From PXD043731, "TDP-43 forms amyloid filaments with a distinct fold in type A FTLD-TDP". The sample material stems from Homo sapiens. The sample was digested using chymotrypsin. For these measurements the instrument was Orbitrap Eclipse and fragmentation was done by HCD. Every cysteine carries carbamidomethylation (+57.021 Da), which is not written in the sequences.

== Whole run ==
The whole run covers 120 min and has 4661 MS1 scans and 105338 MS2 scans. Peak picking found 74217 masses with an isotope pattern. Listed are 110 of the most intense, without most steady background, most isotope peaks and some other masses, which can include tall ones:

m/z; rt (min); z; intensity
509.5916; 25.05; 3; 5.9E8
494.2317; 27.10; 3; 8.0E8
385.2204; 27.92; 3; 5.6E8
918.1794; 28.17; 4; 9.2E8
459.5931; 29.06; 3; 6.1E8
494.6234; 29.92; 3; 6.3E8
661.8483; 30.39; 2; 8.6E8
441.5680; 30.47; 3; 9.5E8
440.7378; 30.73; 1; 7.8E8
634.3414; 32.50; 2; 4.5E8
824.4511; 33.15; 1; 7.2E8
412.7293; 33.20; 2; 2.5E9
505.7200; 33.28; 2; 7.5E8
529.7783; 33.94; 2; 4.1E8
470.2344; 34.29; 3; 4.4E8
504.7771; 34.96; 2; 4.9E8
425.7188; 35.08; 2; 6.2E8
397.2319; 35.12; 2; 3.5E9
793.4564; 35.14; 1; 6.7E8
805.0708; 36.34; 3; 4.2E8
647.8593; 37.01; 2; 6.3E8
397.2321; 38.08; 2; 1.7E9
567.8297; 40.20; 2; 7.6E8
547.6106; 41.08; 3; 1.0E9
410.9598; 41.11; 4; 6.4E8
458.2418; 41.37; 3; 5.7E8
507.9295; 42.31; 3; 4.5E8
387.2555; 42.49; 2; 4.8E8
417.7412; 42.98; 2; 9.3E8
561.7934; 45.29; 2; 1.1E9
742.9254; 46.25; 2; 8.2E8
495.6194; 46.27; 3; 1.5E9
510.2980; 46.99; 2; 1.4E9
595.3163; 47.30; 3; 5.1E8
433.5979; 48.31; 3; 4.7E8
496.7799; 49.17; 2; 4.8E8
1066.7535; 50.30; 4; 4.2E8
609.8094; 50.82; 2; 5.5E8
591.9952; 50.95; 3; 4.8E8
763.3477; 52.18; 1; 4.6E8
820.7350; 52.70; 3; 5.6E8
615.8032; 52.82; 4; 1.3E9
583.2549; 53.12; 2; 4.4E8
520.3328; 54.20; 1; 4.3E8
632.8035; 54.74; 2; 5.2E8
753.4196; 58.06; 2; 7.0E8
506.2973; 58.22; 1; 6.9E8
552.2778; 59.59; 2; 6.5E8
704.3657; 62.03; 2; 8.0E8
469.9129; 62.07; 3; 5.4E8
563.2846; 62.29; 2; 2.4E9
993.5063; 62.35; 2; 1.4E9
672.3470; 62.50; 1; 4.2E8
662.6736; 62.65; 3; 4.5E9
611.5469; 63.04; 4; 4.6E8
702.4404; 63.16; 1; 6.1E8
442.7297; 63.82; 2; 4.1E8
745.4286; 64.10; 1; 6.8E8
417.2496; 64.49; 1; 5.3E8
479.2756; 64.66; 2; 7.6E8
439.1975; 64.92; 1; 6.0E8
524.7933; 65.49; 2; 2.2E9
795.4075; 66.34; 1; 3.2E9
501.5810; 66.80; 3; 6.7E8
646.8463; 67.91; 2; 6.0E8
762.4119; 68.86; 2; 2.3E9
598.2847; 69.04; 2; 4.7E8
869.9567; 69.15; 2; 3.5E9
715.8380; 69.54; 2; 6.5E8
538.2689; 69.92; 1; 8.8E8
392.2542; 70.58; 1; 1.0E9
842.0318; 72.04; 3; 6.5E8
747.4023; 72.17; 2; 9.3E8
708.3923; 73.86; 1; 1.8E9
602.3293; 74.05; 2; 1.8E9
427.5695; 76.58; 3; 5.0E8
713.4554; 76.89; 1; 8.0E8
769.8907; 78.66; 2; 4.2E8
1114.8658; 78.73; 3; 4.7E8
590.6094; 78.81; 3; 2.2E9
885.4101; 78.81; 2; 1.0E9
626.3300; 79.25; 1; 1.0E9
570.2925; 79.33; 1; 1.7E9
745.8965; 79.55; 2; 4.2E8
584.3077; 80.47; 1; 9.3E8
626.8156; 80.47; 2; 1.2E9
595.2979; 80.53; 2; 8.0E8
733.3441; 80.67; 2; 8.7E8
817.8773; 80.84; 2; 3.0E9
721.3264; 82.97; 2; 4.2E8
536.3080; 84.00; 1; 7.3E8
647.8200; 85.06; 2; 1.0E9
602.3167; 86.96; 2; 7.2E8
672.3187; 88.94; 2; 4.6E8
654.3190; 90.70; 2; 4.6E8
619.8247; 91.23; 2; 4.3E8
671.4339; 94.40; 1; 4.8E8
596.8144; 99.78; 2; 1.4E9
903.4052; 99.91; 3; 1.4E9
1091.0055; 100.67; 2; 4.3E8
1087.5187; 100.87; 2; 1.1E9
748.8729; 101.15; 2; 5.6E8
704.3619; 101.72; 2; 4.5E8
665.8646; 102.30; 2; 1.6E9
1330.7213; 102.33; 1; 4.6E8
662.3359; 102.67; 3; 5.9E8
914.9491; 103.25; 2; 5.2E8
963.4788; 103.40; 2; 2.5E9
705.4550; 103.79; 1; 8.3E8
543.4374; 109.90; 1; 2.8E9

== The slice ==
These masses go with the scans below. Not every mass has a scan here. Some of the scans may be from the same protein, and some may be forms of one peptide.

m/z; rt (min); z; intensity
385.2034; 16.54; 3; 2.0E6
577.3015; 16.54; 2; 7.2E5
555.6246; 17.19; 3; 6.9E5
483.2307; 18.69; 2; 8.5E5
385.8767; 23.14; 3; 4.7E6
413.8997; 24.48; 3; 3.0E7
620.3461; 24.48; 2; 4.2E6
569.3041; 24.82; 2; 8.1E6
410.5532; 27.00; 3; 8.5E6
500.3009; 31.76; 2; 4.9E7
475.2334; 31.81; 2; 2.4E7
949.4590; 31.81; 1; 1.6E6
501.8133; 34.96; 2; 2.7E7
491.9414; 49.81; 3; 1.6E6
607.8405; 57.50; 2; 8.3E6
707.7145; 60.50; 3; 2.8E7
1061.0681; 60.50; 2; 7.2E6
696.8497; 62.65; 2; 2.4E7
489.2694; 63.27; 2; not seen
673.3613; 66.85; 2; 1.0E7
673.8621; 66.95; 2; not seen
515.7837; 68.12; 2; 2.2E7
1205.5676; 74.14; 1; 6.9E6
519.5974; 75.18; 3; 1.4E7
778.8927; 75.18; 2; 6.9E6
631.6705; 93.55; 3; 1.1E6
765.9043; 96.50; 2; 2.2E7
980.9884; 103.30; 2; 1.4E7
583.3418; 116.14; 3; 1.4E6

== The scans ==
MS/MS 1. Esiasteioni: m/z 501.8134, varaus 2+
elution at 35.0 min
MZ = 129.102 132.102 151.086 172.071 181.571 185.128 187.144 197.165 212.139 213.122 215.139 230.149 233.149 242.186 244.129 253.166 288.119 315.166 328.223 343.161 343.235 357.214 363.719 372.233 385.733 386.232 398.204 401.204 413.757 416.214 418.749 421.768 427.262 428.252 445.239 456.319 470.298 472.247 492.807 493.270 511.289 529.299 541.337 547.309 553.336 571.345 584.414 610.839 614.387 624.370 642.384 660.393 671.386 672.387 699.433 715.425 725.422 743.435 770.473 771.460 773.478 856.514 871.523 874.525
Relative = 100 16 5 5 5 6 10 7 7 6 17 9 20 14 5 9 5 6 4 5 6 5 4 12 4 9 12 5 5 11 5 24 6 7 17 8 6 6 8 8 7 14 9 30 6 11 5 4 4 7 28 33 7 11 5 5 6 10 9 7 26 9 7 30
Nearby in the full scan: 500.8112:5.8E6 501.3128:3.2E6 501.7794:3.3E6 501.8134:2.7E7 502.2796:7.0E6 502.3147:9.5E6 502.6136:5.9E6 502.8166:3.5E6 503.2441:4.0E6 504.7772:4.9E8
Leading candidate: KTILKDATL
Assignment confidence: 0.99
Competing matches: -
Source protein: Trifunctional enzyme subunit alpha, mitochondrial (HADHA, P40939)
Peak assignments:
ion	m/z
y1	132.102
y2	233.149
y5	547.309
y6	660.393
y7	773.478
y8	874.525
b2	230.149
b3	343.235
b4	456.319
b5	584.414
b6	699.433
b7	770.473
b8	871.523
y2-H2O	215.139
y4-H2O	401.204
y5-H2O	529.299
y6-H2O	642.384
y8-H2O	856.514
b2-H2O	212.139
b2-NH3	213.122
b8-H2O^2+	427.262
precursor-H2O^2+	492.807
int LK	242.186
int KD	244.129
int DAT	288.119
int KDA	315.166
int TIL	328.223
int LKD	357.214
int KDAT	416.214
int LKDA	428.252
int ILKD	470.298

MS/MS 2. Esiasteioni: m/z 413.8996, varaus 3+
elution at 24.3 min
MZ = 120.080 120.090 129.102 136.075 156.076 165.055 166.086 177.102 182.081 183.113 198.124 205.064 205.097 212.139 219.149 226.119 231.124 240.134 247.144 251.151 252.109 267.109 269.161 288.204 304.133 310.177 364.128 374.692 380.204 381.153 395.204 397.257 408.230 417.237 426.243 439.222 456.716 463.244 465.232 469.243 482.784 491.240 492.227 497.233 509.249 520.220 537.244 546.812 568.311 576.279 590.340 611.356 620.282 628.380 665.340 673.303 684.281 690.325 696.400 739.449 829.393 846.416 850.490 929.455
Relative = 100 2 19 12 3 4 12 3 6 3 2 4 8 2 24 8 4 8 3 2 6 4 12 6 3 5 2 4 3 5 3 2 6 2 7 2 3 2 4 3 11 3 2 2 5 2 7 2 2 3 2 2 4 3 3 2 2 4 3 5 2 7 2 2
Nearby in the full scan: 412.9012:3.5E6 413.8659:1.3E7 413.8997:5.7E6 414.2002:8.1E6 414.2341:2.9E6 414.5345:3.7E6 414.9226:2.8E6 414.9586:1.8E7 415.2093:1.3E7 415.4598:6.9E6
Leading candidate: FGAPQKDVKHL
Assignment confidence: 0.98
Competing matches: -
Source protein: Trifunctional enzyme subunit alpha, mitochondrial (HADHA, P40939)
Peak assignments:
ion	m/z
y2	269.161
y3	397.257
y5	611.356
y6	739.449
y8^2+	482.784
y10^2+	546.812
b2	205.097
y2-H2O	251.151
y7-NH3	850.490
a2	177.102
precursor-NH3^3+	408.230
int GAP	226.119
int PQKD	469.243
int PQKDV	568.311
imm. F	120.080

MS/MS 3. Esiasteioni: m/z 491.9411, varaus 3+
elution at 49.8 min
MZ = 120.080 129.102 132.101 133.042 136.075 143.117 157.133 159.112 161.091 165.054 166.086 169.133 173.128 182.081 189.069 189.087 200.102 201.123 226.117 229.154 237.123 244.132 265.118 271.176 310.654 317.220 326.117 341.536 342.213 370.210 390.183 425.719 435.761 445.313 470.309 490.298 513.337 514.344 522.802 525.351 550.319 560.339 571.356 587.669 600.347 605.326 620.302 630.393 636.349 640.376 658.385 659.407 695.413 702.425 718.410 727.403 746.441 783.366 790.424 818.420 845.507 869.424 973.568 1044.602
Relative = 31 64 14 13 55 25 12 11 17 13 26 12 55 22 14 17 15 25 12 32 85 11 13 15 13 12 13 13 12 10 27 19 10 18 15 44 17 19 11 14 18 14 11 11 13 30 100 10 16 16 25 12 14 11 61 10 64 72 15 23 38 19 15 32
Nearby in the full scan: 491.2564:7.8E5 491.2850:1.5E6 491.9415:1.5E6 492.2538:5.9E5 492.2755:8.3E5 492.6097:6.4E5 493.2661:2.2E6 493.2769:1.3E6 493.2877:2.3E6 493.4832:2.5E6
Leading candidate: MGAGIAQVSVDKGLK
Assignment confidence: 0.99
Competing matches: -
Source protein: Trifunctional enzyme subunit alpha, mitochondrial (HADHA, P40939)
Peak assignments:
ion	m/z
y3	317.220
y3^2+	159.112
y4	445.313
y5	560.339
y6	659.407
y7	746.441
y8	845.507
y9	973.568
y10	1044.602
y10^2+	522.802
b2	189.069
y1-H2O	129.102

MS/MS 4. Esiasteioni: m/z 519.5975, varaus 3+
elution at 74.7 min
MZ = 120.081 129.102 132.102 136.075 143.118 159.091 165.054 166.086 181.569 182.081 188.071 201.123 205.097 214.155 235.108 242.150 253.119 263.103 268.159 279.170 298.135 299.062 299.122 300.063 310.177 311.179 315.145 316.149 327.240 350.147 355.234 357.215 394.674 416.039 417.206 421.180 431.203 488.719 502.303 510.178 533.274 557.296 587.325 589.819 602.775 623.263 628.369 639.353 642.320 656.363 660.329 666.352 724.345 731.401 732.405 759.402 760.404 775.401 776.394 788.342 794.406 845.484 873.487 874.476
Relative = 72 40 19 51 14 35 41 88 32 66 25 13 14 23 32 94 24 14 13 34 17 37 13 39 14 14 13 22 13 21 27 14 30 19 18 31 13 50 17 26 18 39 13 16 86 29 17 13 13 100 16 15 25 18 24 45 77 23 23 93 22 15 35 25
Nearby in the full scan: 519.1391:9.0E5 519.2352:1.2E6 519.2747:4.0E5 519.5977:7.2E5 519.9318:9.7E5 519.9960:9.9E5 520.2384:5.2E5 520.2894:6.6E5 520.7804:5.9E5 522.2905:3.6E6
Leading candidate: KEVEAVIPDHCIF
Assignment confidence: 0.99
Competing matches: -
Source protein: Trifunctional enzyme subunit alpha, mitochondrial (HADHA, P40939)
Peak assignments:
ion	m/z
y1	166.086
y2	279.170
y6	788.342
y6^2+	394.674
b3	357.215
b5	557.296
b6	656.363
a6	628.369
int PDH	350.147
int PDHC	510.178
int PDHCI	623.263
imm. F	120.081

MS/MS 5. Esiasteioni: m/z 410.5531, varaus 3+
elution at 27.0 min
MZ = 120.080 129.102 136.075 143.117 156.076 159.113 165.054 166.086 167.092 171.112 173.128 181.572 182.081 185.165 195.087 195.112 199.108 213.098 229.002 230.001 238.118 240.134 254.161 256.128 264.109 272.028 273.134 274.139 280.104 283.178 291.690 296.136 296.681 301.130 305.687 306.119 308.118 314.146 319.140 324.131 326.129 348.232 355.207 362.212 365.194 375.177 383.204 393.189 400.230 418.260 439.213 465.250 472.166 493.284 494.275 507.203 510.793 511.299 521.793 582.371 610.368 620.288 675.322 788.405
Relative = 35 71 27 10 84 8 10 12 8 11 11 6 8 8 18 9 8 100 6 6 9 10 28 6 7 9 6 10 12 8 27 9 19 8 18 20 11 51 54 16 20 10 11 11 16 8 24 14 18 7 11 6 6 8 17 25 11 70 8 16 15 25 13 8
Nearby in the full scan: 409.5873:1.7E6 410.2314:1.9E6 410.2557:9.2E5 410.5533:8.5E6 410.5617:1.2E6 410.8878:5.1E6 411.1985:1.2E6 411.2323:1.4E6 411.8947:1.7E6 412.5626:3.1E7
Leading candidate: RPEKVIGMHY
Assignment confidence: 0.99
Competing matches: -
Source protein: Trifunctional enzyme subunit alpha, mitochondrial (HADHA, P40939)
Peak assignments:
ion	m/z
y1	182.081
y2	319.140
y4	507.203
y5	620.288
b2	254.161
b3	383.204
b4	511.299
b5	610.368
b5^2+	305.687
y2-H2O	301.130
b3-H2O	365.194
b4-H2O	493.284
b4-NH3	494.275
b5-H2O^2+	296.681
a3	355.207
a5	582.371
int GMH	326.129
int IGMH	439.213
imm. Y	136.075

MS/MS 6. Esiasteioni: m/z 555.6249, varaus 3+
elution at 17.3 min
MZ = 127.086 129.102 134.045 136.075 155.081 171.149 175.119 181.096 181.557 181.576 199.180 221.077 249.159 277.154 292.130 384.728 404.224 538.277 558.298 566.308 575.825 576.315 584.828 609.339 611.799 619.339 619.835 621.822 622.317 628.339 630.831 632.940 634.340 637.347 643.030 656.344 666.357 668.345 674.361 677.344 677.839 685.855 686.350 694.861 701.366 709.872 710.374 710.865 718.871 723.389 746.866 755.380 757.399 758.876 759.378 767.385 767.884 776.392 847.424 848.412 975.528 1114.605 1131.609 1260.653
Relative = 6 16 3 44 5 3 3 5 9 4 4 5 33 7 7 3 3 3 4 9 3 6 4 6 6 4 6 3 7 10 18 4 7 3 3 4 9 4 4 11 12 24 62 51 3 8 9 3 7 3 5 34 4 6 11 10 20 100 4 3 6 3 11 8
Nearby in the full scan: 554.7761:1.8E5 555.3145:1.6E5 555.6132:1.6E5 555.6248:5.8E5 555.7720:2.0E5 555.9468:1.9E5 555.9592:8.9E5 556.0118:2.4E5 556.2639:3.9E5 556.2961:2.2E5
Leading candidate: IYQEGVKRKDLNSD
Assignment confidence: 0.99
Competing matches: -
Source protein: Trifunctional enzyme subunit alpha, mitochondrial (HADHA, P40939)
Peak assignments:
ion	m/z
y1	134.045
y2	221.077
y7	847.424
y8	975.528
y10	1131.609
y10^2+	566.308
y11	1260.653
y11^2+	630.831
y12^2+	694.861
y13^2+	776.392
b2	277.154
b10^2+	609.339
y11-H2O^2+	621.822
y11-NH3^2+	622.317
y12-H2O^2+	685.855
y12-NH3^2+	686.350
y13-H2O^2+	767.385
y13-NH3^2+	767.884
a2	249.159
int YQ	292.130
imm. Y	136.075

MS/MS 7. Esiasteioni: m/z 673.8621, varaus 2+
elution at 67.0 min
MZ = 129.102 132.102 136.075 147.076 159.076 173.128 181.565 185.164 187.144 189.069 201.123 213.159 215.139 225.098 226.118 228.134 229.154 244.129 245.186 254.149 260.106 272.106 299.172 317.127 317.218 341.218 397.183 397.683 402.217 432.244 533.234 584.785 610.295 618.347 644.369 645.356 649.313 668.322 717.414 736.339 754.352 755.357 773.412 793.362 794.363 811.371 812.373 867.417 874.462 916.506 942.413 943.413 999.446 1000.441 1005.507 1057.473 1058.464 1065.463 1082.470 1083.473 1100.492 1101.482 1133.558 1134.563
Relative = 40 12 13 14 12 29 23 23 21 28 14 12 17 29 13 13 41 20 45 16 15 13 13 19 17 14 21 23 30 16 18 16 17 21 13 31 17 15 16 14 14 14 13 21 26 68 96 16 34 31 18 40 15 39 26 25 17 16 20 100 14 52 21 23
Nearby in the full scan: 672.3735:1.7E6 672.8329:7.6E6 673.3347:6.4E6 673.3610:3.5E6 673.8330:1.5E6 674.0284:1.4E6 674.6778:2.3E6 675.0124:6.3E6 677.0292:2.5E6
Leading candidate: MGAGIAQVSVDKGL via the M+1 peak
Assignment confidence: 0.90
Competing matches: -
Source protein: Trifunctional enzyme subunit alpha, mitochondrial (HADHA, P40939)
Peak assignments:
ion	m/z
y1	132.102
y3	317.218
y4	432.244
y6	618.347
y7	717.414
y9	916.506
b2	189.069
b3	260.106
b4	317.127

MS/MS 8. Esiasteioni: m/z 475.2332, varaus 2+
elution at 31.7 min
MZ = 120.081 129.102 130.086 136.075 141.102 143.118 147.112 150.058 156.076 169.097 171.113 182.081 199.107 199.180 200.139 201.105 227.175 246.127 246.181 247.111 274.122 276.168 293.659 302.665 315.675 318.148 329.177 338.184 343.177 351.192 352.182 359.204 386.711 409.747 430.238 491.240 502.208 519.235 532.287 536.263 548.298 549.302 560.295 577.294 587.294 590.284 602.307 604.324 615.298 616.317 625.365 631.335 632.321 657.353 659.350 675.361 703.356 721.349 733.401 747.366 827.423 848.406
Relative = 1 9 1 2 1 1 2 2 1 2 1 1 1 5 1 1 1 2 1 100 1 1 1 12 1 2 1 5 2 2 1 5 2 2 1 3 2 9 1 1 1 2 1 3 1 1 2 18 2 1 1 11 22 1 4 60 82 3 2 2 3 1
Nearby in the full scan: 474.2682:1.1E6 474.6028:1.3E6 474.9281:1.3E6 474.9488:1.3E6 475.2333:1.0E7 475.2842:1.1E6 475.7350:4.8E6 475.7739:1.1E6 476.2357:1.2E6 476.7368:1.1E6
Leading candidate: TTRCLAPM
Assignment confidence: 0.99
Competing matches: -
Source protein: Trifunctional enzyme subunit alpha, mitochondrial (HADHA, P40939)
Peak assignments:
ion	m/z
y1	150.058
y2	247.111
y3	318.148
y6	747.366
y7	848.406
b3	359.204
b4	519.235
b5	632.321
b6	703.356
b6^2+	352.182
b4-NH3	502.208
b5-NH3	615.298
b6-H2O^2+	343.177
a4	491.240
a5	604.324
a6	675.361
int AP-CO	141.102
int AP	169.097
int CL-CO	246.127
int CL	274.122

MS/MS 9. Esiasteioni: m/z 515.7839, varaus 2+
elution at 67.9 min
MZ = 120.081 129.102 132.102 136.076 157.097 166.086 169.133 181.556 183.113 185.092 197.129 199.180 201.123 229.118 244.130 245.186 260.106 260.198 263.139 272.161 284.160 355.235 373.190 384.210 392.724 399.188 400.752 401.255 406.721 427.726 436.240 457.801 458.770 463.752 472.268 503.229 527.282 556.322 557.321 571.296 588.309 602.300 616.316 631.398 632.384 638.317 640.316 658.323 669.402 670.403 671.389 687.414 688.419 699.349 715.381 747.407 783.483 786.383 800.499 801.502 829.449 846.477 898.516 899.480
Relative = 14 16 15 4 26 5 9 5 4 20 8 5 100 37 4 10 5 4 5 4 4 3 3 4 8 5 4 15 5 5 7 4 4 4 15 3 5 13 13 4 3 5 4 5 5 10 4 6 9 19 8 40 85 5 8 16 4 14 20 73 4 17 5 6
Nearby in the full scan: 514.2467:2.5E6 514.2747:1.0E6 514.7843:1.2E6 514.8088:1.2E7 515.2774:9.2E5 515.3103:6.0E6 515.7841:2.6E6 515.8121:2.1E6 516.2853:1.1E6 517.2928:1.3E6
Leading candidate: SPVDKMQLL
Assignment confidence: 0.99
Competing matches: -
Source protein: Trifunctional enzyme subunit alpha, mitochondrial (HADHA, P40939)
Peak assignments:
ion	m/z
y1	132.102
y2	245.186
y5	632.384
y6	747.407
y7	846.477
y8^2+	472.268
b2	185.092
b3	284.160
b4	399.188
b5	527.282
b6	658.323
b7	786.383
y3-H2O	355.235
y7-NH3	829.449
y8-NH3^2+	463.752
b6-H2O	640.316
a2	157.097
int MQL	373.190
int DKMQ	503.229
int PVDKMQ	699.349

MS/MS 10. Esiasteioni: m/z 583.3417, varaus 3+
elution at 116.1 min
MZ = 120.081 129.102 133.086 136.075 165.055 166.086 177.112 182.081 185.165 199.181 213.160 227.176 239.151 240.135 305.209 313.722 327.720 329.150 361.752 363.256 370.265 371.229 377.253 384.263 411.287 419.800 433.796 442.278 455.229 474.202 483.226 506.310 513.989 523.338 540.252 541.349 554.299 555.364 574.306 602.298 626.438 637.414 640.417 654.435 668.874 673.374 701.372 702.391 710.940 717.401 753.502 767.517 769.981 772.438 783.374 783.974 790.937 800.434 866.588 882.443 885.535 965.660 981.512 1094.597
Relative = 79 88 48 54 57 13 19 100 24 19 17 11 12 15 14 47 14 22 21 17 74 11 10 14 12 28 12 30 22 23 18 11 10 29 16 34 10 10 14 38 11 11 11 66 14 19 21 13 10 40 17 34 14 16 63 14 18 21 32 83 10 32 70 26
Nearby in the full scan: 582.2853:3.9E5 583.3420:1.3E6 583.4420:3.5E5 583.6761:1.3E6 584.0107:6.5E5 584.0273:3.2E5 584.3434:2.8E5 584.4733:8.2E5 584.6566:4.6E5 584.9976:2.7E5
Leading candidate: KQGKVIIVVKDGPGFY
Assignment confidence: 0.99
Competing matches: -
Source protein: Trifunctional enzyme subunit alpha, mitochondrial (HADHA, P40939)
Peak assignments:
ion	m/z
y1	182.081
y2	329.150
y4	483.226
y5	540.252
y7	783.374
y8	882.443
y9	981.512
y10	1094.597
b4	442.278
b5	541.349
b6	654.435
b6^2+	327.720
b7	767.517
b7^2+	384.263
b8	866.588
b8^2+	433.796
b9	965.660
b15^2+	783.974
b2-H2O	239.151
b2-NH3	240.135
b2-H2O^2+	120.081
b5-H2O	523.338
b6-NH3	637.414
a6	626.438
int VI-CO	185.165
int II-CO	199.181
int VI	213.160
int II	227.176
imm. Y	136.075

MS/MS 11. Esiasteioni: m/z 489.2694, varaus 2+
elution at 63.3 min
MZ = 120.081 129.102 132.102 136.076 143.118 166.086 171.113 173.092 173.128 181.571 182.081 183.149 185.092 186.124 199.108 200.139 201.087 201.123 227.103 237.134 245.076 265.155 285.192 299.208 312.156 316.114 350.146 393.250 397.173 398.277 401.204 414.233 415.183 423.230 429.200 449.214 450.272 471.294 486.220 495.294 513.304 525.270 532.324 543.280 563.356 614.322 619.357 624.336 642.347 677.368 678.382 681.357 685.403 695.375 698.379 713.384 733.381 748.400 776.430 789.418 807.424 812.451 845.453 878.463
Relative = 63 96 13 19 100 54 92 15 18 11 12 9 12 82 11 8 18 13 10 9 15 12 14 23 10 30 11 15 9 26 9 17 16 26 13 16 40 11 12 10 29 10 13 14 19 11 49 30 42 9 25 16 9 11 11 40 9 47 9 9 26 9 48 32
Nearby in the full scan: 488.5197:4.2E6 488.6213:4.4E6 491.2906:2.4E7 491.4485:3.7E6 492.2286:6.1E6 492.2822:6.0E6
Leading candidate: VAEDLGKVF
Assignment confidence: 0.99
Competing matches: -
Source protein: Trifunctional enzyme subunit alpha, mitochondrial (HADHA, P40939)
Peak assignments:
ion	m/z
y1	166.086
y2	265.155
y3	393.250
y4	450.272
y5	563.356
y6	678.382
y7	807.424
y8	878.463
b2	171.113
b4	415.183
b7	713.384
b8	812.451
y7-H2O	789.418
b4-H2O	397.173
b7-H2O	695.375
a2	143.118
int GKV	285.192
int LGK	299.208
int AED	316.114
int LGKV	398.277
int DLGK	414.233
int AEDL	429.200
imm. F	120.081

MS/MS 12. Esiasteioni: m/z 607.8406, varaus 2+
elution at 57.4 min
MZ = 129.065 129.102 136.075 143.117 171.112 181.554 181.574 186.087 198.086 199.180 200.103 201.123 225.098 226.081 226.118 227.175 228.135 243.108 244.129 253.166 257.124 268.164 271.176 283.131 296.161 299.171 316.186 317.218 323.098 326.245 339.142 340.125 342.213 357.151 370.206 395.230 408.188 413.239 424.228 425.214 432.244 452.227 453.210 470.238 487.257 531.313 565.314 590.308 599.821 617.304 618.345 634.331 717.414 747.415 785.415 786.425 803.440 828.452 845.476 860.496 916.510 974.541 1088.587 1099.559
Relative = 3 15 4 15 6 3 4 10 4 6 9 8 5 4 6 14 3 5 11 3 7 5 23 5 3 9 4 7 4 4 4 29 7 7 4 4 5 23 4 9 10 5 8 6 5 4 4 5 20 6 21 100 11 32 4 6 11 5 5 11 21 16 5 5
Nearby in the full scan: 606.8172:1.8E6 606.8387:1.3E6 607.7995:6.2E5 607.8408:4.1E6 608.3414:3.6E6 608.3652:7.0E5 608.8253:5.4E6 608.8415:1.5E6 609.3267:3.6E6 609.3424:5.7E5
Leading candidate: GAGIAQVSVDKGL
Assignment confidence: 0.99
Competing matches: -
Source protein: Trifunctional enzyme subunit alpha, mitochondrial (HADHA, P40939)
Peak assignments:
ion	m/z
y3	317.218
y4	432.244
y5	531.313
y6	618.345
y7	717.414
y8	845.476
y9	916.510
b2	129.065
b3	186.087
b4	299.171
b5	370.206
y2-H2O	171.112
y8-NH3	828.452
a4	271.176
a5	342.213

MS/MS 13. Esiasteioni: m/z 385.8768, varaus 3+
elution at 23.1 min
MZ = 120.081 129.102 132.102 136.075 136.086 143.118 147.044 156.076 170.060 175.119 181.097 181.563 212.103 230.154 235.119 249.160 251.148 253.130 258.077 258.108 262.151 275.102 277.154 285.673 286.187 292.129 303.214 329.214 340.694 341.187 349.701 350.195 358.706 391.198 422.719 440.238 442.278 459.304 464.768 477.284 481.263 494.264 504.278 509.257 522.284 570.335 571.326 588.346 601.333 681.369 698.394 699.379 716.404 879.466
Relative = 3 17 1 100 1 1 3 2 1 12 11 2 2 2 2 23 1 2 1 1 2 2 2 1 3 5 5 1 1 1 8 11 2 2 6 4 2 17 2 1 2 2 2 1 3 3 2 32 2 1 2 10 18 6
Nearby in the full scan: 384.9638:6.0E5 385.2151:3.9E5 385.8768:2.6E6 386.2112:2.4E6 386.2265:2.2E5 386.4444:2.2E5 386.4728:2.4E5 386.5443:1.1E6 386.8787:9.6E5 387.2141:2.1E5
Leading candidate: YIYQEGVKR
Assignment confidence: 0.99
Competing matches: -
Source protein: Trifunctional enzyme subunit alpha, mitochondrial (HADHA, P40939)
Peak assignments:
ion	m/z
y1	175.119
y2	303.214
y4	459.304
y4^2+	230.154
y5	588.346
y6	716.404
y6^2+	358.706
y7	879.466
y7^2+	440.238
b2	277.154
y2-NH3	286.187
y4-NH3	442.278
y5-H2O	570.335
y5-H2O^2+	285.673
y6-H2O	698.394
y6-NH3	699.379
y6-H2O^2+	349.701
y6-NH3^2+	350.195
a2	249.160
int QE	258.108
int YQ	292.129
imm. Y	136.075

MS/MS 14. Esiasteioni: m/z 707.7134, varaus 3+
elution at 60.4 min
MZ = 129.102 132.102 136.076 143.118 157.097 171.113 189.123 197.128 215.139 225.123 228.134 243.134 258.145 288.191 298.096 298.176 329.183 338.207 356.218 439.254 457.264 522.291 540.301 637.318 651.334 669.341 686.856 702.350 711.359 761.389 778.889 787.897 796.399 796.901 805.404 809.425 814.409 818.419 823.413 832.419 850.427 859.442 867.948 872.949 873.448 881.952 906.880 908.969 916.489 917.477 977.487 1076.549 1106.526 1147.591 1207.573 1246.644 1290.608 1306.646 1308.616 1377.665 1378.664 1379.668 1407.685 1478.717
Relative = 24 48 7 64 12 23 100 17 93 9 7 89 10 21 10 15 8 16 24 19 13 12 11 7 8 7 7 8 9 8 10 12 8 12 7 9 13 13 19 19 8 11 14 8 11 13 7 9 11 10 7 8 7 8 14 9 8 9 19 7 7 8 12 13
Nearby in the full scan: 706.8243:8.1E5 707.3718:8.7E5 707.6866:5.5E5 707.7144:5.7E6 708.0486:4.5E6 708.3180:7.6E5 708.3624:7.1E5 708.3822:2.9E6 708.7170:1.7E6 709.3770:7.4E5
Leading candidate: EIITTEKTSKDTSASAVAVGL
Assignment confidence: 0.99
Competing matches: -
Source protein: Trifunctional enzyme subunit alpha, mitochondrial (HADHA, P40939)
Peak assignments:
ion	m/z
y1	132.102
y2	189.123
y3	288.191
b2	243.134
b3	356.218
b4	457.264
b8	916.489
b11	1246.644
b15^2+	796.901
b16^2+	832.419
b17^2+	881.952
b18^2+	917.477
y2-H2O	171.113
b2-H2O	225.123
b3-H2O	338.207
b4-H2O	439.254
b5-H2O	540.301
b6-H2O	669.341
b15-H2O^2+	787.897
b16-H2O^2+	823.413
b17-H2O^2+	872.949
b17-NH3^2+	873.448
b18-NH3^2+	908.969
a2	215.139
int VG-CO	129.102
int VG	157.097
int AVG	228.134
int EK	258.145
int ASAV	329.183

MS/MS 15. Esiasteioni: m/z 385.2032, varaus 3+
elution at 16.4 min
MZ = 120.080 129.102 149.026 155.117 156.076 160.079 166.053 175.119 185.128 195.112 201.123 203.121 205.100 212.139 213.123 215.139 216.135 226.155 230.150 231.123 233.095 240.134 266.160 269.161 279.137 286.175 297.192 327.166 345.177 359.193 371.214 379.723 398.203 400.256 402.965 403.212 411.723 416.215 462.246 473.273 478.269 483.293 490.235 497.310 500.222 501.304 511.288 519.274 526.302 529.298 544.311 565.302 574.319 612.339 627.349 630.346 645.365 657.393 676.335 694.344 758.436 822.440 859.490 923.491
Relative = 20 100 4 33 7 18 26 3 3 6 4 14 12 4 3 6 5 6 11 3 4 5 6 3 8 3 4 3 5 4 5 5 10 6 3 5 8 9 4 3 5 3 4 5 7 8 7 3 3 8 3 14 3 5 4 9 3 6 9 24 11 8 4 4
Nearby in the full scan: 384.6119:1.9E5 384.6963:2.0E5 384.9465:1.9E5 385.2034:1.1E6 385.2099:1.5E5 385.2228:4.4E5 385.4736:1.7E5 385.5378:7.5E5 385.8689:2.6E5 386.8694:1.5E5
Leading candidate: VMTKESKALM[Oxidation]
Assignment confidence: 0.99
Competing matches: -
Source protein: Trifunctional enzyme subunit alpha, mitochondrial (HADHA, P40939)
Peak assignments:
ion	m/z
y1	166.053
y2	279.137
y4	478.269
y5	565.302
y6	694.344
y7	822.440
y7^2+	411.723
y8	923.491
y8^2+	462.246
b6	676.335
y2-CH4SO	215.139
y3-CH4SO	286.175
y4-NH3^2+	231.123
y5-CH4SO	501.304
y6-CH4SO	630.346
y7-CH4SO	758.436
y7-CH4SO^2+	379.723
y7-NH3^2+	403.212
y8-CH4SO	859.490
a2	203.121
int KES-H2O	327.166
int KES	345.177
int TKE	359.193
int SKAL	400.256
int ESKA	416.215
int KESK	473.273
int MTKE	490.235

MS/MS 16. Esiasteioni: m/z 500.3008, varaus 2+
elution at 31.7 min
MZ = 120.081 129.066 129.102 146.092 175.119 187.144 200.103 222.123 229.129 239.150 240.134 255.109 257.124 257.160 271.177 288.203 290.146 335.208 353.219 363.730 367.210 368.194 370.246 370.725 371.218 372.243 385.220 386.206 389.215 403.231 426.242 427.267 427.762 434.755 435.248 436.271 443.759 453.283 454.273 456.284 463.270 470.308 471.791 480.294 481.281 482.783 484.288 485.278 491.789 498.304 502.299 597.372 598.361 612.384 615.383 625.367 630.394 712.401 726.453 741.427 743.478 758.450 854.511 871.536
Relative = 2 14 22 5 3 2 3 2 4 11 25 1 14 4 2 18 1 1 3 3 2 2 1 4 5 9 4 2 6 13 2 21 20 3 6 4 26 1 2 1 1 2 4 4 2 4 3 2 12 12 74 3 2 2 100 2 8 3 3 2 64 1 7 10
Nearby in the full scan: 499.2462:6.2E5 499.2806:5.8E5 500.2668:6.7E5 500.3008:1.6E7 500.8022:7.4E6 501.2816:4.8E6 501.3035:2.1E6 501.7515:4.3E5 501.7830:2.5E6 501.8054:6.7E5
Leading candidate: GAQKIVDRL
Assignment confidence: 0.99
Competing matches: -
Source protein: Trifunctional enzyme subunit alpha, mitochondrial (HADHA, P40939)
Peak assignments:
ion	m/z
y2	288.203
y3	403.231
y4	502.299
y5	615.383
y6	743.478
y6^2+	372.243
y7	871.536
y7^2+	436.271
y8^2+	471.791
b2	129.066
b3	257.124
b4	385.220
b5	498.304
b6	597.372
b7	712.401
b8^2+	434.755
y2-NH3	271.177
y3-NH3	386.206
y4-H2O	484.288
y5-NH3	598.361
y6-NH3	726.453
y6-NH3^2+	363.730
y7-NH3	854.511
y7-H2O^2+	427.267
y7-NH3^2+	427.762
b4-H2O	367.210
b4-NH3	368.194
b5-H2O	480.294
b5-NH3	481.281
b8-NH3^2+	426.242
a3	229.129
a5	470.308
precursor-NH3^2+	491.789
int AQ	200.103
int QK	257.160
int QKI	370.246
int KIVD	456.284

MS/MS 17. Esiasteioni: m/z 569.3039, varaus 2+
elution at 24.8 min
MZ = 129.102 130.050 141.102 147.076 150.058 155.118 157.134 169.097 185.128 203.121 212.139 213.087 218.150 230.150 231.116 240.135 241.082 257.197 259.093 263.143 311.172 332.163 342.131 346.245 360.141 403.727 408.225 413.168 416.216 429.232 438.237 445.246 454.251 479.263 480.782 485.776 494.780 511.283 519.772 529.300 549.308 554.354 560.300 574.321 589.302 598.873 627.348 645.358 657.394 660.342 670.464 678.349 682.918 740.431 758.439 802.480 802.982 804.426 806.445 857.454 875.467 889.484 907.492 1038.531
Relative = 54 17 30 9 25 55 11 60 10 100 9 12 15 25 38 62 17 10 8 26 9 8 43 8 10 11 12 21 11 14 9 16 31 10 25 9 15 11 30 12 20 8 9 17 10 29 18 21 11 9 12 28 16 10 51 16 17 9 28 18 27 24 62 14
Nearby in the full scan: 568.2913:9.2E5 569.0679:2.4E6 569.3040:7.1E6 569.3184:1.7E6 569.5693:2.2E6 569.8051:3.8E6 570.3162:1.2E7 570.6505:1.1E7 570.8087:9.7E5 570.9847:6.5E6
Against scan 15, the neutral mass is about 15.99 Da lighter. Moved by the same mass: that scan's y1 to 150.058, y2 to 263.143, y5 to 549.308, y6 to 678.349, y7 to 806.445.
Leading candidate: VMTKESKALM
Assignment confidence: 0.99
Competing matches: -
Source protein: Trifunctional enzyme subunit alpha, mitochondrial (HADHA, P40939)
Peak assignments:
ion	m/z
y1	150.058
y2	263.143
y5	549.308
y6	678.349
y7	806.445
y7^2+	403.727
y8	907.492
y8^2+	454.251
y9	1038.531
y9^2+	519.772
b2	231.116
b3	332.163
b5	589.302
b7	804.426
b8	875.467
b8^2+	438.237
b9^2+	494.780
y4-NH3	445.246
y6-H2O	660.342
y8-H2O	889.484
b8-H2O	857.454
b8-H2O^2+	429.232
b9-H2O^2+	485.776
a2	203.121
precursor-H2O^2+	560.300
int AL-CO	157.134
int AL	185.128
int TK-H2O	212.139
int TK	230.150
int ESKA	416.216

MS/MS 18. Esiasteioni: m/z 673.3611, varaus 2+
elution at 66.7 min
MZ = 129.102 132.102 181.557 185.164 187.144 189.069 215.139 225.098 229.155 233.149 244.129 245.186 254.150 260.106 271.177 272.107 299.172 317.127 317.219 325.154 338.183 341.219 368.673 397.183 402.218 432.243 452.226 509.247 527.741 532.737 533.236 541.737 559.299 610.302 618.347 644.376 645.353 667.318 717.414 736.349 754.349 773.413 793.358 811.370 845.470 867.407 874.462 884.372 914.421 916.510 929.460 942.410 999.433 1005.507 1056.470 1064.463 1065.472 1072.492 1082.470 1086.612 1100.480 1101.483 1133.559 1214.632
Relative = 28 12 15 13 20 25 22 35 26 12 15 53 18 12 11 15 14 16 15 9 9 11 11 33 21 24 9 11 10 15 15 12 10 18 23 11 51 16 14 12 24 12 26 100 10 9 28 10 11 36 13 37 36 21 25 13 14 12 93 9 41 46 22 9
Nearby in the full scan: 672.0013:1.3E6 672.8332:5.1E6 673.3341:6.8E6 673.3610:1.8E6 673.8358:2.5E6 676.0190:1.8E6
Compared with scan 3, this peptide measures about 128.09 Da lighter. Recurring here: scan 3's b2. Moved by the same mass: scan 3's y4 to 317.219 (y3 here), y5 to 432.243 (y4 here), y7 to 618.347 (y6 here), y8 to 717.414 (y7 here), y9 to 845.470 (y8 here).
Leading candidate: MGAGIAQVSVDKGL
Assignment confidence: 0.90
Competing matches: -
Source protein: Trifunctional enzyme subunit alpha, mitochondrial (HADHA, P40939)
Peak assignments:
ion	m/z
y1	132.102
y3	317.219
y4	432.243
y6	618.347
y7	717.414
y8	845.470
y9	916.510
y11	1086.612
b2	189.069
b3	260.106
b4	317.127

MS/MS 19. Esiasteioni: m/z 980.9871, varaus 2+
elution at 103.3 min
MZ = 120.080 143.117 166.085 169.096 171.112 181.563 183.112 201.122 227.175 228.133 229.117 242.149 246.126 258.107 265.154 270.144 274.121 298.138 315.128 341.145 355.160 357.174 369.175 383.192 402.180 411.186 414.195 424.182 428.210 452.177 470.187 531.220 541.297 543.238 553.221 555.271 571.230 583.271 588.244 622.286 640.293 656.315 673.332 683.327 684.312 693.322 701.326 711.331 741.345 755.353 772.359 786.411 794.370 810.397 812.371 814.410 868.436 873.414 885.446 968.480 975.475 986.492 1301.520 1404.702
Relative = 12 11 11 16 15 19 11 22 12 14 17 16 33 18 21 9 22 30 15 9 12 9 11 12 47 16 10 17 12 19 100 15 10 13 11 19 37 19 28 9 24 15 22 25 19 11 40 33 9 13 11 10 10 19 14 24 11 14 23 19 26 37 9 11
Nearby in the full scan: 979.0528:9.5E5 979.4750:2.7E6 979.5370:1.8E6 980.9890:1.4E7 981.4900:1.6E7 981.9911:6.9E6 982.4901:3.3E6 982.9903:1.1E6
Leading candidate: CLQEGILATPAEGDIGAVF
Assignment confidence: 0.99
Competing matches: -
Source protein: Trifunctional enzyme subunit alpha, mitochondrial (HADHA, P40939)
Peak assignments:
ion	m/z
y1	166.085
y2	265.154
y10	975.475
b2	274.121
b3	402.180
b4	531.220
b5	588.244
b6	701.326
b7	814.410
b8	885.446
b9	986.492
b9-H2O	968.480
a2	246.126
a6	673.332
a7	786.411
int GAV	228.133
int IGA	242.149
int AEG	258.107
int ATP	270.144
int PAE	298.138
int QEG	315.128
int PAEG	355.160
int DIGA	357.174
int LQEG	428.210
int PAEGD	470.187
int PAEGDI	583.271
imm. F	120.080

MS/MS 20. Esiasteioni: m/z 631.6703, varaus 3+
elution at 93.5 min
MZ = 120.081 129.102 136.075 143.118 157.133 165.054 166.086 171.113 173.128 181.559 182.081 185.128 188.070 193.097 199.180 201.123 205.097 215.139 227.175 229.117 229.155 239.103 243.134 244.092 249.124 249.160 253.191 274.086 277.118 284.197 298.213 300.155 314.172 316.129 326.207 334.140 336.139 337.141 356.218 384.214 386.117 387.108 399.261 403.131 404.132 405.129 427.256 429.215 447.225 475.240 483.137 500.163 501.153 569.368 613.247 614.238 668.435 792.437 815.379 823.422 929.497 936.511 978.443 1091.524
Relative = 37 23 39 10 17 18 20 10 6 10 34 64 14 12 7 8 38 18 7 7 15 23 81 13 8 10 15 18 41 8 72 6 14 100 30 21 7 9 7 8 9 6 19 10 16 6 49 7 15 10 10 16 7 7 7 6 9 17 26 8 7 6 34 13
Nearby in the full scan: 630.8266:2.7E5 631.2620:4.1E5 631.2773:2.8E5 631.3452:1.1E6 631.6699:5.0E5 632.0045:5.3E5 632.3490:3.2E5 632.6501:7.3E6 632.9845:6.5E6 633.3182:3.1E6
Leading candidate: KIIDVVKTGIEQGSDAGY
Assignment confidence: 0.90
Competing matches: -
Source protein: Trifunctional enzyme subunit alpha, mitochondrial (HADHA, P40939)
Peak assignments:
ion	m/z
y1	182.081
y2	239.103
b5	569.368
b6	668.435
b15^2+	792.437
b6-NH3^2+	326.207
imm. Y	136.075

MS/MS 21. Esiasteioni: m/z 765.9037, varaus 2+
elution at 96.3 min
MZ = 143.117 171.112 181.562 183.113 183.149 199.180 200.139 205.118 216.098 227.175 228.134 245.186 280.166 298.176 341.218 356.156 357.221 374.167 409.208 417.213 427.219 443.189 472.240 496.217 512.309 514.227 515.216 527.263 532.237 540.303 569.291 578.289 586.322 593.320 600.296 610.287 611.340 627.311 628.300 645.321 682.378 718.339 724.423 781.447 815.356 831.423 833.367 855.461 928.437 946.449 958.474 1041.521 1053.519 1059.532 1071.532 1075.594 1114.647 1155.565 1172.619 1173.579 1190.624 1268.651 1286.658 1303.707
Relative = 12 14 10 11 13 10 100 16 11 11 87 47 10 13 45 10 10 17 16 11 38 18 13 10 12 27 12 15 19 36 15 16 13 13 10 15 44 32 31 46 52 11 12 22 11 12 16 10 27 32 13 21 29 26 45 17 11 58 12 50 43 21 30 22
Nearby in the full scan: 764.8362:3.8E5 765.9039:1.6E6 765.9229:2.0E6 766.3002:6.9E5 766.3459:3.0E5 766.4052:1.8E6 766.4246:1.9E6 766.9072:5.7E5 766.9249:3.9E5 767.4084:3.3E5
Leading candidate: ASNTSALPISEIAAVS
Assignment confidence: 0.90
Competing matches: -
Source protein: Trifunctional enzyme subunit alpha, mitochondrial (HADHA, P40939)
Peak assignments:
ion	m/z
y2	205.118
b4	374.167
b6	532.237
b7	645.321
b9	855.461
b11	1071.532
b4-H2O	356.156
b5-H2O	443.189
b6-H2O	514.227
b7-H2O	627.311
b7-NH3	628.300
b11-H2O	1053.519
int PIS-H2O	280.166
int PIS	298.176
int PISE	427.219
int PISEI	540.303
int PISEIA	611.340

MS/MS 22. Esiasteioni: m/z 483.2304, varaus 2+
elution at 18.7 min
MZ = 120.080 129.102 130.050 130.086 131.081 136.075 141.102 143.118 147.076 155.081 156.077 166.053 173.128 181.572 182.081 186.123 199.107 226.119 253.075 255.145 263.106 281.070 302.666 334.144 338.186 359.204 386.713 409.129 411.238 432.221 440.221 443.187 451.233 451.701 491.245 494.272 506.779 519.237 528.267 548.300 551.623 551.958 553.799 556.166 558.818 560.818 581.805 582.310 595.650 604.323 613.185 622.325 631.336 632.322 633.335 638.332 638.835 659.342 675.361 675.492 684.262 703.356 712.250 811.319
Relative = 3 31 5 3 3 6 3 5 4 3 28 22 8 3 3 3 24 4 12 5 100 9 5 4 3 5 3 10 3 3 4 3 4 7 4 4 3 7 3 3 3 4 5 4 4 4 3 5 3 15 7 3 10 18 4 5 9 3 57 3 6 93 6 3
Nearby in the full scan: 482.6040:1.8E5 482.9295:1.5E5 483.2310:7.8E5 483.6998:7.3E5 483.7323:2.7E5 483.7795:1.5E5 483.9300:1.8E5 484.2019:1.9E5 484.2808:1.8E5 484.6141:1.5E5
Compared with scan 8, the neutral mass is about 15.99 Da heavier. Recurring here: that scan's b3, b4, b5 and b6. Shifted by that mass: scan 8's y1 to 166.053, y2 to 263.106, y3 to 334.144.
Leading candidate: TTRCLAPM[Oxidation]
Assignment confidence: 0.98
Competing matches: -
Source protein: Trifunctional enzyme subunit alpha, mitochondrial (HADHA, P40939)
Peak assignments:
ion	m/z
y1	166.053
y2	263.106
y3	334.144
b3	359.204
b4	519.237
b5	632.322
b6	703.356
y2-CH4SO	199.107
a5	604.323
a6	675.361
precursor-CH4SO^2+	451.233

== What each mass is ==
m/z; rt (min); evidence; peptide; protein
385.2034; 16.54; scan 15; VMTKESKALM[Oxidation]; HADHA
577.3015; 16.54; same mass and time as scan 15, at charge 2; VMTKESKALM[Oxidation]; HADHA
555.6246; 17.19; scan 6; IYQEGVKRKDLNSD; HADHA
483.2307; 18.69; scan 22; TTRCLAPM[Oxidation]; HADHA
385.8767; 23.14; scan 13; YIYQEGVKR; HADHA
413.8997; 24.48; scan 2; FGAPQKDVKHL; HADHA
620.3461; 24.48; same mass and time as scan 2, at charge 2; FGAPQKDVKHL; HADHA
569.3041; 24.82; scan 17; VMTKESKALM; HADHA
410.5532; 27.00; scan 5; RPEKVIGMHY; HADHA
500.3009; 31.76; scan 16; GAQKIVDRL; HADHA
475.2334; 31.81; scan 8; TTRCLAPM; HADHA
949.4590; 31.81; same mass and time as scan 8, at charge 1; TTRCLAPM; HADHA
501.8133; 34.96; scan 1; KTILKDATL; HADHA
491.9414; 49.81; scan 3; MGAGIAQVSVDKGLK; HADHA
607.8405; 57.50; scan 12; GAGIAQVSVDKGL; HADHA
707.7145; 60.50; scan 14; EIITTEKTSKDTSASAVAVGL; HADHA
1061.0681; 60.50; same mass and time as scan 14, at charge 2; EIITTEKTSKDTSASAVAVGL; HADHA
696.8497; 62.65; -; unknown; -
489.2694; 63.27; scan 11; VAEDLGKVF; HADHA
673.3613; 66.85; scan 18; MGAGIAQVSVDKGL; HADHA
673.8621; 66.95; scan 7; MGAGIAQVSVDKGL via the M+1 peak; HADHA
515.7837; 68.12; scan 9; SPVDKMQLL; HADHA
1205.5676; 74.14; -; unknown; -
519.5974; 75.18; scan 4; KEVEAVIPDHCIF; HADHA
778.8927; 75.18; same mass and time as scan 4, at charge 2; KEVEAVIPDHCIF; HADHA
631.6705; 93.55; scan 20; KIIDVVKTGIEQGSDAGY; HADHA
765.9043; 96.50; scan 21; ASNTSALPISEIAAVS; HADHA
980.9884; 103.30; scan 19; CLQEGILATPAEGDIGAVF; HADHA
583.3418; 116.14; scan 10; KQGKVIIVVKDGPGFY; HADHA

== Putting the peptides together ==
- Scans 1, 2, 3, 4, 5, 6, 7, 8, 9, 10, 11, 12, 13, 14, 15, 16, 17, 18, 19, 20, 21 and 22: 19 peptides of Trifunctional enzyme subunit alpha, mitochondrial (HADHA, P40939). These scans cover residues 303-320, 331-340, 354-364, 372-394, 460-488, 490-499, 501-554, 599-607, 637-651, 688-706 and 725-733 of its 763 residues.